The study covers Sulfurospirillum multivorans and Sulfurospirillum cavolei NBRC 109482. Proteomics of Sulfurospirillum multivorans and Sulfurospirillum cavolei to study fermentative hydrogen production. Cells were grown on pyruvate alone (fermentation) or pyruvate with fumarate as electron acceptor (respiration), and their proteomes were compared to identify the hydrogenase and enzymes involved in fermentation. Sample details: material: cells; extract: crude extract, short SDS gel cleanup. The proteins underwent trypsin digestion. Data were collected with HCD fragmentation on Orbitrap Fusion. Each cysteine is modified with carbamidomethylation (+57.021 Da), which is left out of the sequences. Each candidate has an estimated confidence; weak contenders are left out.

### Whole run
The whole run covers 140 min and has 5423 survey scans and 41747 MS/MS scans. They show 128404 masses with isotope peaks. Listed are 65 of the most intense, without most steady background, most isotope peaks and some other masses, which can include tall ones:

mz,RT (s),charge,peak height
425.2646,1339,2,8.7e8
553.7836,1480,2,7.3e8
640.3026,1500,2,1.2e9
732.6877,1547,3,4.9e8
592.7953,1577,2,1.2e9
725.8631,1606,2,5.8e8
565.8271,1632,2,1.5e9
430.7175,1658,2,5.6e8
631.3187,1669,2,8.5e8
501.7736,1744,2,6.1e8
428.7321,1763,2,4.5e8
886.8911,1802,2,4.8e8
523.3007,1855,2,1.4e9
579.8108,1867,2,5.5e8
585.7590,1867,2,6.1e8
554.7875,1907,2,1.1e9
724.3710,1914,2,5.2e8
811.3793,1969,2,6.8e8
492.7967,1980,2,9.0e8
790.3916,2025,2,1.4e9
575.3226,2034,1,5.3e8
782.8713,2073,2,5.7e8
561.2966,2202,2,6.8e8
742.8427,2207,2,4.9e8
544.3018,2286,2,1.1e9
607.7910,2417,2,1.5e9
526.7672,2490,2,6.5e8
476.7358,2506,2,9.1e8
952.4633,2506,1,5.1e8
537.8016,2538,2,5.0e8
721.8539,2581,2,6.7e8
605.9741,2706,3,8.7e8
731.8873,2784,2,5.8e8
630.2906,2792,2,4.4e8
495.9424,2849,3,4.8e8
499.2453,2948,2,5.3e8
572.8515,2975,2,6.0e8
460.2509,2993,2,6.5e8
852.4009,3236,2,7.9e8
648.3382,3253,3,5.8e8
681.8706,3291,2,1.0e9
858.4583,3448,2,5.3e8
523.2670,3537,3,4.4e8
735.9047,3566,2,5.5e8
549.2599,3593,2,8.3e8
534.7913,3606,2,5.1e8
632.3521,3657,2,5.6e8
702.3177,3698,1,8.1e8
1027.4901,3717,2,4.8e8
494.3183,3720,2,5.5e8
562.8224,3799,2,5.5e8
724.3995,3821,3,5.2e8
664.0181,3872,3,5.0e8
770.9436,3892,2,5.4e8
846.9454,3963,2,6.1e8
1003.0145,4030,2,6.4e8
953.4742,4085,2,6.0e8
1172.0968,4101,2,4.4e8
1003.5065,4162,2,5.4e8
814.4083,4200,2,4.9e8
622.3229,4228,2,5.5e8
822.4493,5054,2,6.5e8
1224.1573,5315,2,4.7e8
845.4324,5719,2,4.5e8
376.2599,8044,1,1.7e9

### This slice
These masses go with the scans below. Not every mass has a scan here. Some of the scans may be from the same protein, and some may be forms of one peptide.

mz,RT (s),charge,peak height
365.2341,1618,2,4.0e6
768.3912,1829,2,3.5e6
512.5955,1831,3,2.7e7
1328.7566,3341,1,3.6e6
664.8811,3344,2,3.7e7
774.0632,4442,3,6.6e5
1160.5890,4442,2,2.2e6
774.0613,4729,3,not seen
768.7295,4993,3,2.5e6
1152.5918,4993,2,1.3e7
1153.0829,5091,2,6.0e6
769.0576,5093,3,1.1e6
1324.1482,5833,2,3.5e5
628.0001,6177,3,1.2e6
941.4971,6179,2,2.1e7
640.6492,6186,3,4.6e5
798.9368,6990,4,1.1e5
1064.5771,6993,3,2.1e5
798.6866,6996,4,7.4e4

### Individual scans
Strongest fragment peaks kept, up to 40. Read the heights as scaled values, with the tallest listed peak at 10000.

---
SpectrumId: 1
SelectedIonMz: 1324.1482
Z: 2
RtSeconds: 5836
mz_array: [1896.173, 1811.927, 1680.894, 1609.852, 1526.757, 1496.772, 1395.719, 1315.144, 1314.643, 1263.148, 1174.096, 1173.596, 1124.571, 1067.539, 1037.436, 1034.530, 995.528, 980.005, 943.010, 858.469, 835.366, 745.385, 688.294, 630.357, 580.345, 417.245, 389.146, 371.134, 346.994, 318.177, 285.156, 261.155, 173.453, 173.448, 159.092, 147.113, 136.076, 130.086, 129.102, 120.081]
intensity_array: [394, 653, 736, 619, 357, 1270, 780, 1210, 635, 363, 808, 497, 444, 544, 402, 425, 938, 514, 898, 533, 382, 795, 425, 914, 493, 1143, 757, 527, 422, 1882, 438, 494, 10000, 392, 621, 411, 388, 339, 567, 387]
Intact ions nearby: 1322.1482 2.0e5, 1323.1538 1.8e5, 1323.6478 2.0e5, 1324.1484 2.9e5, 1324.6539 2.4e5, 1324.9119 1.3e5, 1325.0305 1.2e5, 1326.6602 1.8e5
Best candidate: WDSLGEFMALTASLEHLDNVVGNK as its M+1 isotope
Est. probability: 0.99
Source protein: Isocitrate dehydrogenase [NADP] (icd, A0AA86ANI6)
Peak assignments: 318.18 (y3), 1496.77 (y14), 1315.14 (precursor-NH3++), 417.25 (y4), 995.53 (y9), 630.36 (y6), 745.39 (y7), 1395.72 (y13), 389.15 (b3), 1680.89 (y16), 1811.93 (y17), 1314.64 (precursor-H2O++), 159.09 (imm. W), 1609.85 (y15), 129.10 (y1-H2O), 858.47 (y8), 371.13 (b3-H2O), 980.01 (y18++), 261.16 (y2), 1124.57 (y10), 688.29 (b6), 147.11 (y1), 1037.44 (b9), 120.08 (imm. F), 835.37 (b7), 130.09 (y1-NH3)

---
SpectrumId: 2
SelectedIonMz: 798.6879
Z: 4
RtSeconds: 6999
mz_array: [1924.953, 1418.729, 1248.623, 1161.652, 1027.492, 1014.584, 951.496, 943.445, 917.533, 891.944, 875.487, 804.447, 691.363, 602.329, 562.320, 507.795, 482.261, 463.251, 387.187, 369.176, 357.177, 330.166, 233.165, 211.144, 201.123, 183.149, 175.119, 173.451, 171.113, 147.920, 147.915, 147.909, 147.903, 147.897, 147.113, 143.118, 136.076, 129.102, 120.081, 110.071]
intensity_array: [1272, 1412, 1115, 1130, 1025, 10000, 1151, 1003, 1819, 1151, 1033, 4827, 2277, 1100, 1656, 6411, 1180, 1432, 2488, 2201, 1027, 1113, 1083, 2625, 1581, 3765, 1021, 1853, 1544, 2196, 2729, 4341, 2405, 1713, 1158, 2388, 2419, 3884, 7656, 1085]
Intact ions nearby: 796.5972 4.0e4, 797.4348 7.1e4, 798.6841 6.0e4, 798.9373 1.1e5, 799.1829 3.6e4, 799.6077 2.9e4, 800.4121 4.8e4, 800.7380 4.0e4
Best candidate: GLDTIAVTGNVLRDYLTDLFPILEVGTSAK
Est. probability: 0.90
Source protein: Isocitrate dehydrogenase [NADP] (icd, A0AA86ANI6)
Peak assignments: 1014.58 (y10), 120.08 (imm. F), 507.80 (y10++), 804.45 (y8), 129.10 (y1-H2O), 183.15 (int(PI-CO)), 211.14 (int(PI)), 387.19 (b4), 136.08 (imm. Y), 143.12 (a2), 691.36 (y7), 369.18 (b4-H2O), 917.53 (y9), 562.32 (y6), 201.12 (y2-NH3), 171.11 (b2), 463.25 (y5), 482.26 (b5-H2O), 147.11 (y1), 1161.65 (y11), 330.17 (int(LDT))

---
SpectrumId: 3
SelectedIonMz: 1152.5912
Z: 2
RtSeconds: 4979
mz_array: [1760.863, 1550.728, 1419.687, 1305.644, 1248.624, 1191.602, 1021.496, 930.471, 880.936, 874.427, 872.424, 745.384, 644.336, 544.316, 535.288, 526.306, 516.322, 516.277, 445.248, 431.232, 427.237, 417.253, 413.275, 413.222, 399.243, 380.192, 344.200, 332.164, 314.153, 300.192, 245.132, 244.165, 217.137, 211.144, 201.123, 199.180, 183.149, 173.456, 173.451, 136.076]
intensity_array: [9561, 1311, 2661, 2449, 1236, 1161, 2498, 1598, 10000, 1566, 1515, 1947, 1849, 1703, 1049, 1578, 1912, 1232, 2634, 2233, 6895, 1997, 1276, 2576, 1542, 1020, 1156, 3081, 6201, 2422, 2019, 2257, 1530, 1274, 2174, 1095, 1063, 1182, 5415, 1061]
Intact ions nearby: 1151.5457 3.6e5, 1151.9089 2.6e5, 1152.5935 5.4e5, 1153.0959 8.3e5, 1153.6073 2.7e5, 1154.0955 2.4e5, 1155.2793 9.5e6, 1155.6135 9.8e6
Best candidate: MLSIVPLMNGGGLFETGAGGSAPK
Est. probability: 0.99
Source protein: Isocitrate dehydrogenase [NADP] (icd, A0AA86ANI6)
Peak assignments: 880.94 (y19++), 1760.86 (y19), 427.24 (b4-H2O), 314.15 (b3-H2O), 332.16 (b3), 1419.69 (y16), 445.25 (b4), 1021.50 (y11), 1305.64 (y15), 300.19 (int(SIV)), 244.17 (y2), 201.12 (int(LS)), 245.13 (b2), 417.25 (a4), 745.38 (y9), 516.32 (a5), 644.34 (y8), 544.32 (b5), 930.47 (y20++), 526.31 (b5-H2O), 874.43 (y10), 217.14 (a2), 872.42 (y19-NH3++), 1550.73 (y17), 413.28 (int(LSIV)), 211.14 (int(PL)), 1248.62 (y14), 516.28 (y6), 1191.60 (y13), 183.15 (int(PL-CO))

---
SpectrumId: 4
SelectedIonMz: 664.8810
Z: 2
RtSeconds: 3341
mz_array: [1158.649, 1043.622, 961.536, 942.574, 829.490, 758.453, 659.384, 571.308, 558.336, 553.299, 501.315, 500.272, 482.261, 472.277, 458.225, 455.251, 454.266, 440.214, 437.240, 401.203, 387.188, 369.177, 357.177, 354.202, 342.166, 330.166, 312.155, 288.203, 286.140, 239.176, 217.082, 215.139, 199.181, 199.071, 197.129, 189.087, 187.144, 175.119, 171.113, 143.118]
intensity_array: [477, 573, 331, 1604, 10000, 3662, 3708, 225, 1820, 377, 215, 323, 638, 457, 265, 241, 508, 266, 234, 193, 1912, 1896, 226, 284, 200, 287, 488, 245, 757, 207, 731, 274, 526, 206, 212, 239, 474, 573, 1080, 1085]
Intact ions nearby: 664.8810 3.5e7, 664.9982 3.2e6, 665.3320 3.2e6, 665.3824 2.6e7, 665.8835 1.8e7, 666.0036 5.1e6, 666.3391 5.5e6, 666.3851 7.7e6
Best candidate: GLDTIAVTGNVLR
Est. probability: 0.99
Source protein: Isocitrate dehydrogenase [NADP] (icd, A0AA86ANI6)
Peak assignments: 829.49 (y8), 659.38 (y6), 758.45 (y7), 387.19 (b4), 369.18 (b4-H2O), 558.34 (y5), 942.57 (y9), 143.12 (a2), 171.11 (b2), 286.14 (b3), 217.08 (int(DT)), 482.26 (b5-H2O), 175.12 (y1), 1043.62 (y10), 312.16 (int(LDT-H2O)), 1158.65 (y11), 187.14 (int(TI-CO)), 472.28 (a5), 553.30 (b6-H2O), 500.27 (b5), 330.17 (int(LDT)), 215.14 (int(TI)), 288.20 (y2), 189.09 (int(DT-CO)), 571.31 (b6), 501.32 (y4), 197.13 (int(TI-H2O)), 199.07 (int(DT-H2O)), 401.20 (int(DTIA))

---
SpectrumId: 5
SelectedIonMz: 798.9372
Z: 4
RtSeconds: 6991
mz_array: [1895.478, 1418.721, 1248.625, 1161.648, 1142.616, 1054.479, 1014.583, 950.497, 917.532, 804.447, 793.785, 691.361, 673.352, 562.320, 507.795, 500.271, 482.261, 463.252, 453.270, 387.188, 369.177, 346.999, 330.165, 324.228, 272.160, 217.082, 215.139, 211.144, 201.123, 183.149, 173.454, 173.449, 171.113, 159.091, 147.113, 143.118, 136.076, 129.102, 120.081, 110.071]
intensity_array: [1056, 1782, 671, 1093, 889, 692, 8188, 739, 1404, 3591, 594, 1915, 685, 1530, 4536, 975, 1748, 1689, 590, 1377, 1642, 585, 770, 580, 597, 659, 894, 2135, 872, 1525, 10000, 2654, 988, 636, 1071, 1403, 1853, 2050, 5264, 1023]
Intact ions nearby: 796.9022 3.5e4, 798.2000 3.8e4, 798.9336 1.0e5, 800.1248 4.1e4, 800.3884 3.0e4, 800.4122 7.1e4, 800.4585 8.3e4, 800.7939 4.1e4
Best candidate: GLDTIAVTGNVLRDYLTDLFPILEVGTSAK as its M+1 isotope
Est. probability: 0.90
Source protein: Isocitrate dehydrogenase [NADP] (icd, A0AA86ANI6)
Peak assignments: 1014.58 (y10), 120.08 (imm. F), 507.80 (y10++), 804.45 (y8), 211.14 (int(PI)), 129.10 (y1-H2O), 691.36 (y7), 136.08 (imm. Y), 482.26 (b5-H2O), 463.25 (y5), 369.18 (b4-H2O), 562.32 (y6), 183.15 (int(PI-CO)), 917.53 (y9), 143.12 (a2), 387.19 (b4), 1161.65 (y11), 147.11 (y1), 171.11 (b2), 500.27 (b5), 215.14 (int(TI)), 201.12 (y2-NH3), 330.17 (int(LDT)), 950.50 (b18-H2O++), 673.35 (y7-H2O), 217.08 (int(DT)), 272.16 (int(AVT)), 453.27 (int(PILE)), 324.23 (int(PIL))

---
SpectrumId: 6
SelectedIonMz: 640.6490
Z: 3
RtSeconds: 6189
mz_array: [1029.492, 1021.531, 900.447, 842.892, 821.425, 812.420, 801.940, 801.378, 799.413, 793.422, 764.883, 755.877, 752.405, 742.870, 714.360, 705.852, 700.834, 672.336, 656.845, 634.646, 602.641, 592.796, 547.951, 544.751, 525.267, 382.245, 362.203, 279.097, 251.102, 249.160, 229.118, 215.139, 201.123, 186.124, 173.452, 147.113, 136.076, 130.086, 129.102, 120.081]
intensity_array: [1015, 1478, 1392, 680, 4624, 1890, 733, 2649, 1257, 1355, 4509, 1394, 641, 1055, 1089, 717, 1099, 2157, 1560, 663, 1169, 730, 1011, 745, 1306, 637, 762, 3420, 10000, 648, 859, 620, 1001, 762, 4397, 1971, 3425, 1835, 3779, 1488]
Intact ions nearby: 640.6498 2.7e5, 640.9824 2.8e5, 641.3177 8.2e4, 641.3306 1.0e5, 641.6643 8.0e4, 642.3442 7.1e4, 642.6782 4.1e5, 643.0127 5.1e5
Best candidate: DYLTDLFPILEVGTSAK plus a calcium ion in place of two protons (+37.947 Da), site not determined
Est. probability: 0.35
Other candidates: another sequence or form (prob. 0.65)
Source protein: Isocitrate dehydrogenase [NADP] (icd, A0AA86ANI6), if the peptide is right
Peak assignments: 251.10 (a2), 821.43 (y15++), 764.88 (y14++), 129.10 (y1-H2O), 136.08 (imm. Y), 279.10 (b2), 147.11 (y1), 812.42 (y15-H2O++), 130.09 (y1-NH3), 656.85 (y12++), 120.08 (imm. F), 755.88 (y14-H2O++), 714.36 (y13++), 547.95 (y15+++), 201.12 (y2-NH3), 229.12 (int(DL)), 705.85 (y13-NH3++), 634.65 (precursor-H2O+++), 215.14 (int(LT))

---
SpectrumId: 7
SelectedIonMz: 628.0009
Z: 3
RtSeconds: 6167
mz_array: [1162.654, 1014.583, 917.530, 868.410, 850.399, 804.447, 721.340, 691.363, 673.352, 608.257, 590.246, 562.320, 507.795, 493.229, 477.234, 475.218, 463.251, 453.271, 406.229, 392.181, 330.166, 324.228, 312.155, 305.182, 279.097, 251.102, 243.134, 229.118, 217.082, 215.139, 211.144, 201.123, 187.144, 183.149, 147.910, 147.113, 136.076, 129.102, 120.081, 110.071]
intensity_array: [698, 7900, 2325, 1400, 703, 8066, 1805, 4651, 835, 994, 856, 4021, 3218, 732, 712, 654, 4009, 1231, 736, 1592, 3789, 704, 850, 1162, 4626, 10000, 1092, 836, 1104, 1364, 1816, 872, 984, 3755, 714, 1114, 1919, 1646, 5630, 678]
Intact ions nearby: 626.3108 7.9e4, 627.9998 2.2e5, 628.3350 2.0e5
Compared with scan 2, this peptide measures about 1309.74 Da lighter. Shared peaks include scan 2's y1, y5, y6, y7, y8, y9, y10 and y10++.
Best candidate: DYLTDLFPILEVGTSAK
Est. probability: 0.99
Source protein: Isocitrate dehydrogenase [NADP] (icd, A0AA86ANI6)
Peak assignments: 251.10 (a2), 804.45 (y8), 1014.58 (y10), 120.08 (imm. F), 691.36 (y7), 279.10 (b2), 562.32 (y6), 463.25 (y5), 330.17 (int(LTD)), 183.15 (int(PI-CO)), 507.80 (y10++), 917.53 (y9), 136.08 (imm. Y), 211.14 (int(PI)), 721.34 (b6), 129.10 (y1-H2O), 392.18 (b3), 868.41 (b7), 215.14 (int(LT)), 453.27 (int(PILE)), 305.18 (y3), 147.11 (y1), 217.08 (int(TD)), 243.13 (int(LE)), 608.26 (b5), 187.14 (int(LT-CO)), 201.12 (y2-NH3), 590.25 (b5-H2O), 312.16 (int(LTD-H2O)), 229.12 (int(DL)), 673.35 (y7-H2O), 406.23 (y4), 493.23 (b4), 477.23 (int(TDLF)), 324.23 (int(PIL)), 850.40 (b7-H2O), 475.22 (b4-H2O)

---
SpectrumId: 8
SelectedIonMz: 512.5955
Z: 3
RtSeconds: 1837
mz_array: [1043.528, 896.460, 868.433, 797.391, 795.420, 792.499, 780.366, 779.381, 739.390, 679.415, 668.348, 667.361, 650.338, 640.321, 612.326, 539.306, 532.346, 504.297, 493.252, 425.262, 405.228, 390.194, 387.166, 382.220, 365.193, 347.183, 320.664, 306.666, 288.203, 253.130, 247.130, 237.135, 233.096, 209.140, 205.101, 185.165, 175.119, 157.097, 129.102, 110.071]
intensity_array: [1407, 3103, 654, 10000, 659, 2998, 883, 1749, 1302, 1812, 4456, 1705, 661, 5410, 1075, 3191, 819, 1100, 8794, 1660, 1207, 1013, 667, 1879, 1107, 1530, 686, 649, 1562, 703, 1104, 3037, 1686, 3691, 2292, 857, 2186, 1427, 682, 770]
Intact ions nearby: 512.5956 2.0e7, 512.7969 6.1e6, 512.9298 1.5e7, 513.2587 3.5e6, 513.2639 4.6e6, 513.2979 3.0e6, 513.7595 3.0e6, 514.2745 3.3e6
Best candidate: HVQQFVEENHLR
Est. probability: 0.99
Source protein: Isocitrate dehydrogenase [NADP] (icd, A0AA86ANI6)
Peak assignments: 797.39 (y6), 493.25 (b4), 640.32 (b5), 668.35 (y5), 209.14 (a2), 539.31 (y4), 896.46 (y7), 237.14 (b2), 175.12 (y1), 779.38 (y6-H2O), 425.26 (y3), 288.20 (y2), 347.18 (b3-H2O), 1043.53 (y8), 739.39 (b6), 365.19 (b3), 247.13 (b4++), 612.33 (a5), 390.19 (y6-H2O++), 780.37 (y6-NH3), 110.07 (imm. H), 320.66 (b5++), 868.43 (b7)
Likely also present: ETQYVMVR [z=2] - 405.23 (y3), 504.30 (y4), 667.36 (y5), 795.42 (y6)

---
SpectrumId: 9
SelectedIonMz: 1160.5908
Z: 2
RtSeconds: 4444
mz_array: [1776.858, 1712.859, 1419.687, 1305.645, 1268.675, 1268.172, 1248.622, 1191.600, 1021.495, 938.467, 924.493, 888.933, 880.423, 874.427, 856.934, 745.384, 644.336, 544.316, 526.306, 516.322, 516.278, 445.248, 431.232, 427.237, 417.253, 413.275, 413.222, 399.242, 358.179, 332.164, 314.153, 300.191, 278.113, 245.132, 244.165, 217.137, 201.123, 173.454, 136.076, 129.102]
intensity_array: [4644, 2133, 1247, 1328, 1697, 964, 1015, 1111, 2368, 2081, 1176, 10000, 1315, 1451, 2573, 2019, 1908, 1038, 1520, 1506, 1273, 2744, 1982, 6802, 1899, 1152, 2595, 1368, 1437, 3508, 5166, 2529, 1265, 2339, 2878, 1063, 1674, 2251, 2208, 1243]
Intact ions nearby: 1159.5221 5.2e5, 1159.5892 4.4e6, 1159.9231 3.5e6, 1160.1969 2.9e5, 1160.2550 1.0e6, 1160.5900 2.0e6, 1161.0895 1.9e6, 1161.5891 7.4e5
Against scan 3, this peptide measures about 16.00 Da heavier. Shared peaks include that scan's y8, y9, y10, y11, y13, y14, y15 and y16. Moved by the same mass, divided by the ion's charge: that scan's y19 to 1776.86, y19++ to 888.93, y20++ to 938.47.
Best candidate: MLSIVPLM[+15.9949]NGGGLFETGAGGSAPK
Est. probability: 0.99
Source protein: Isocitrate dehydrogenase [NADP] (icd, A0AA86ANI6)
Peak assignments: 888.93 (y19++), 427.24 (b4-H2O), 314.15 (b3-H2O), 1776.86 (y19), 332.16 (b3), 244.17 (y2), 445.25 (b4), 856.93 (y19-CH4SO++), 300.19 (int(SIV)), 1021.50 (y11), 245.13 (b2), 1712.86 (y19-CH4SO), 938.47 (y20++), 745.38 (y9), 644.34 (y8), 417.25 (a4), 201.12 (int(LS)), 526.31 (b5-H2O), 516.32 (a5), 874.43 (y10), 358.18 (int(PLM[+15.9949])), 1305.65 (y15), 880.42 (y19-NH3++), 516.28 (y6), 1419.69 (y16), 129.10 (y1-H2O), 413.28 (int(LSIV)), 1191.60 (y13), 217.14 (a2), 544.32 (b5), 1248.62 (y14)

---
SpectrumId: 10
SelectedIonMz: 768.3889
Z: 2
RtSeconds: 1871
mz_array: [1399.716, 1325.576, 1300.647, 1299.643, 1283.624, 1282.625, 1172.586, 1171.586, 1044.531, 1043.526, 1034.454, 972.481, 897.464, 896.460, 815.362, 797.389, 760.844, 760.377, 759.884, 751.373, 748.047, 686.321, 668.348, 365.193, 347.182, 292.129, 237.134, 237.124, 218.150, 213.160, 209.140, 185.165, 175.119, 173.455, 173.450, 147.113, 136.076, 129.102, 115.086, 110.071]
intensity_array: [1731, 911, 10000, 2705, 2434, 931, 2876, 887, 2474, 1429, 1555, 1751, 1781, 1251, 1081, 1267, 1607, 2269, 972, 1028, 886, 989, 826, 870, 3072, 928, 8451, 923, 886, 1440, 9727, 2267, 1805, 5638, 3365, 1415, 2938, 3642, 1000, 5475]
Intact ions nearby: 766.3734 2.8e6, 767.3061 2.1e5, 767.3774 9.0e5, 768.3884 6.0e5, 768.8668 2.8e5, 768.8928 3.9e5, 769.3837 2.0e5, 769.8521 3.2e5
The same neutral mass as scan 8, in a different charge state. Shared peaks include that scan's b2, b3, y1, y5, y6, y7 and y8.
Best candidate: HVQQFVEENHLR
Est. probability: 0.99
Source protein: Isocitrate dehydrogenase [NADP] (icd, A0AA86ANI6)
Peak assignments: 209.14 (a2), 237.13 (b2), 110.07 (imm. H), 347.18 (b3-H2O), 1299.64 (y10), 175.12 (y1), 1043.53 (y8), 797.39 (y6), 896.46 (y7), 1282.63 (y10-NH3), 1171.59 (y9), 365.19 (b3), 668.35 (y5)

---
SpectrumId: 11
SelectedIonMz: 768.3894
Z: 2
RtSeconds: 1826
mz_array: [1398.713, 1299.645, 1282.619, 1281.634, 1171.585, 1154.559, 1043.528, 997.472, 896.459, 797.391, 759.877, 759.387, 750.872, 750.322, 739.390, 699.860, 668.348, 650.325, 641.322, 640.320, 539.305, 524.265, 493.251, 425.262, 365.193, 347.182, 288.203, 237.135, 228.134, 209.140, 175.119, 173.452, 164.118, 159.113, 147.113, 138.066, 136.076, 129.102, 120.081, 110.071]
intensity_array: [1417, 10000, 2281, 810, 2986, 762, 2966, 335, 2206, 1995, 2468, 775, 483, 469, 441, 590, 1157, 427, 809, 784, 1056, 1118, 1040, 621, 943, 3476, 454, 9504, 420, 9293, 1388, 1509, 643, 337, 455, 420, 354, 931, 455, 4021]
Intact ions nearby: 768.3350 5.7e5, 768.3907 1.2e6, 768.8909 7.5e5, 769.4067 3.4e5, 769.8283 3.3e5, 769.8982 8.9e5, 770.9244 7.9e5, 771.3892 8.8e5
The same neutral mass as scan 8, in a different charge state and at about the same time. Recurring here: that scan's y1, y2, y3, y4, y5, y6, y7 and y8.
Best candidate: HVQQFVEENHLR
Est. probability: 0.99
Source protein: Isocitrate dehydrogenase [NADP] (icd, A0AA86ANI6)
Peak assignments: 1299.65 (y10), 237.14 (b2), 209.14 (a2), 110.07 (imm. H), 347.18 (b3-H2O), 1171.59 (y9), 1043.53 (y8), 759.88 (precursor-NH3++), 1282.62 (y10-NH3), 896.46 (y7), 797.39 (y6), 1398.71 (y11), 175.12 (y1), 668.35 (y5), 539.31 (y4), 493.25 (b4), 365.19 (b3), 1281.63 (y10-H2O), 641.32 (y10-H2O++), 640.32 (b5), 759.39 (precursor-H2O++), 1154.56 (y9-NH3), 425.26 (y3), 699.86 (y11++), 120.08 (imm. F), 288.20 (y2), 739.39 (b6), 650.33 (y10++), 228.13 (int(VQ)), 997.47 (b8)

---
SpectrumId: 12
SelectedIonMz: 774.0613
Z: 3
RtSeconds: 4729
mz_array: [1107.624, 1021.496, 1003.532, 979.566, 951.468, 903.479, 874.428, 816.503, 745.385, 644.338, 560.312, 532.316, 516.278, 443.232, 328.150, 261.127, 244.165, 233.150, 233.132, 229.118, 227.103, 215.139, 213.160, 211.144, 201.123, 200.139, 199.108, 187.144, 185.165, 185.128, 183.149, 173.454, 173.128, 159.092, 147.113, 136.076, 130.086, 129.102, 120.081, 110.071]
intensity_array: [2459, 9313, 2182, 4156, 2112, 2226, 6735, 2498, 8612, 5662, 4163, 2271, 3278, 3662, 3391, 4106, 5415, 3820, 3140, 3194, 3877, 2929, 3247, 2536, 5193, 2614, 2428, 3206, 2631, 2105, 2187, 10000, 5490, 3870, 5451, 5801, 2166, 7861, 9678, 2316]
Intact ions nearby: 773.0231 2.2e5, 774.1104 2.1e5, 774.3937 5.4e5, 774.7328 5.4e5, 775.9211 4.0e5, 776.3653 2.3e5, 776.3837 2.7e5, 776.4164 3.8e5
The same neutral mass as scan 9, at another charge, but 5 min later. A modification may sit on another residue here, which would move the fragments between the two sites. Shared peaks include scan 9's y2, y6, y8, y9, y10 and y11.
Best candidate: M[+15.9949]LSIVPLMNGGGLFETGAGGSAPK
Est. probability: 0.90
Source protein: Isocitrate dehydrogenase [NADP] (icd, A0AA86ANI6)
Peak assignments: 120.08 (imm. F), 1021.50 (y11), 745.39 (y9), 129.10 (y1-H2O), 874.43 (y10), 644.34 (y8), 173.13 (int(LS-CO)), 147.11 (y1), 244.17 (y2), 201.12 (int(LS)), 560.31 (b5), 261.13 (b2), 443.23 (b4-H2O), 516.28 (y6), 213.16 (int(IV)), 233.13 (a2), 185.17 (int(IV-CO)), 211.14 (int(PL)), 532.32 (a5), 183.15 (int(PL-CO)), 130.09 (y1-NH3)

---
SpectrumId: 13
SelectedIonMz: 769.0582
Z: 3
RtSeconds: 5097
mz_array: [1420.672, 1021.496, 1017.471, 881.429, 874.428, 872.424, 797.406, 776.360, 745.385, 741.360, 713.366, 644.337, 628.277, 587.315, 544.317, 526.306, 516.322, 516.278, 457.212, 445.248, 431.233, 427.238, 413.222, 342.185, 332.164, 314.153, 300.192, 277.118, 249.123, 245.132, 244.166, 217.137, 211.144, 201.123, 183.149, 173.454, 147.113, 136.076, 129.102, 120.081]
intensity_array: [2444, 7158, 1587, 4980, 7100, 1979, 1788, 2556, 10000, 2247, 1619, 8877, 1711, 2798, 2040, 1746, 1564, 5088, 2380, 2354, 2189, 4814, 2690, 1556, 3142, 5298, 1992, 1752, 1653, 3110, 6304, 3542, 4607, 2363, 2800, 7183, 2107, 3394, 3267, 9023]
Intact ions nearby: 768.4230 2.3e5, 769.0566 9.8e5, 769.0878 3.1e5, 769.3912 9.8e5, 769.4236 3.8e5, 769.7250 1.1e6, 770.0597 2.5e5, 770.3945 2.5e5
Compared with scan 3, this peptide measures about 0.98 Da heavier. Shared peaks include that scan's b4, b5, y2, y6, y8, y9, y10 and y11. Shifted by that mass, divided by the ion's charge: that scan's y16 to 1420.67, y19++ to 881.43.
Best candidate: MLSIVPLMN[+0.9840]GGGLFETGAGGSAPK
Est. probability: 0.90
Source protein: Isocitrate dehydrogenase [NADP] (icd, A0AA86ANI6)
Peak assignments: 745.39 (y9), 120.08 (imm. F), 644.34 (y8), 1021.50 (y11), 874.43 (y10), 244.17 (y2), 314.15 (b3-H2O), 516.28 (y6), 881.43 (y19++), 427.24 (b4-H2O), 211.14 (int(PL)), 217.14 (a2), 129.10 (y1-H2O), 332.16 (b3), 245.13 (b2), 183.15 (int(PL-CO)), 587.32 (y7), 776.36 (y17++), 1420.67 (y16), 457.21 (int(PLMN[+0.9840])), 201.12 (int(LS)), 445.25 (b4), 147.11 (y1), 544.32 (b5), 300.19 (int(SIV)), 872.42 (y19-H2O++), 277.12 (int(FE)), 526.31 (b5-H2O), 249.12 (int(FE-CO)), 516.32 (a5), 342.19 (int(PLM))

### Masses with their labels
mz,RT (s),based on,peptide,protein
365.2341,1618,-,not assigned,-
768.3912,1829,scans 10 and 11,HVQQFVEENHLR,icd
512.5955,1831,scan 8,HVQQFVEENHLR,icd
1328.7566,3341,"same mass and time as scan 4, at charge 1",GLDTIAVTGNVLR,icd
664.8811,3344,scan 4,GLDTIAVTGNVLR,icd
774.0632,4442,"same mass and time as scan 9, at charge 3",MLSIVPLM[+15.9949]NGGGLFETGAGGSAPK,icd
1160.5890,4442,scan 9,MLSIVPLM[+15.9949]NGGGLFETGAGGSAPK,icd
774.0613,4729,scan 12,M[+15.9949]LSIVPLMNGGGLFETGAGGSAPK,icd
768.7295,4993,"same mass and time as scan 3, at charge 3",MLSIVPLMNGGGLFETGAGGSAPK,icd
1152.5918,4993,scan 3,MLSIVPLMNGGGLFETGAGGSAPK,icd
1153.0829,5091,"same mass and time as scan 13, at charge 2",MLSIVPLMN[+0.9840]GGGLFETGAGGSAPK,icd
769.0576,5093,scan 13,MLSIVPLMN[+0.9840]GGGLFETGAGGSAPK,icd
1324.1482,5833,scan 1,WDSLGEFMALTASLEHLDNVVGNK as its M+1 isotope,icd
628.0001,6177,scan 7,DYLTDLFPILEVGTSAK,icd
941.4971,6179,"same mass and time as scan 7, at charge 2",DYLTDLFPILEVGTSAK,icd
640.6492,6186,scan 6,"DYLTDLFPILEVGTSAK, carrying a calcium ion in place of two protons (+37.947 Da) at an undetermined site (only a guess)","icd, if the peptide is right"
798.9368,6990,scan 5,GLDTIAVTGNVLRDYLTDLFPILEVGTSAK as its M+1 isotope,icd
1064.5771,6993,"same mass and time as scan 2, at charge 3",GLDTIAVTGNVLRDYLTDLFPILEVGTSAK,icd
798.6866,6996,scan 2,GLDTIAVTGNVLRDYLTDLFPILEVGTSAK,icd

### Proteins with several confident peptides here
- Scans 1, 2, 3, 4, 5, 7, 8, 9, 10, 11, 12 and 13: 6 peptides of Isocitrate dehydrogenase [NADP] (icd, A0AA86ANI6). These scans cover residues 538-627 of its 745 residues. Scan 6 may belong here too.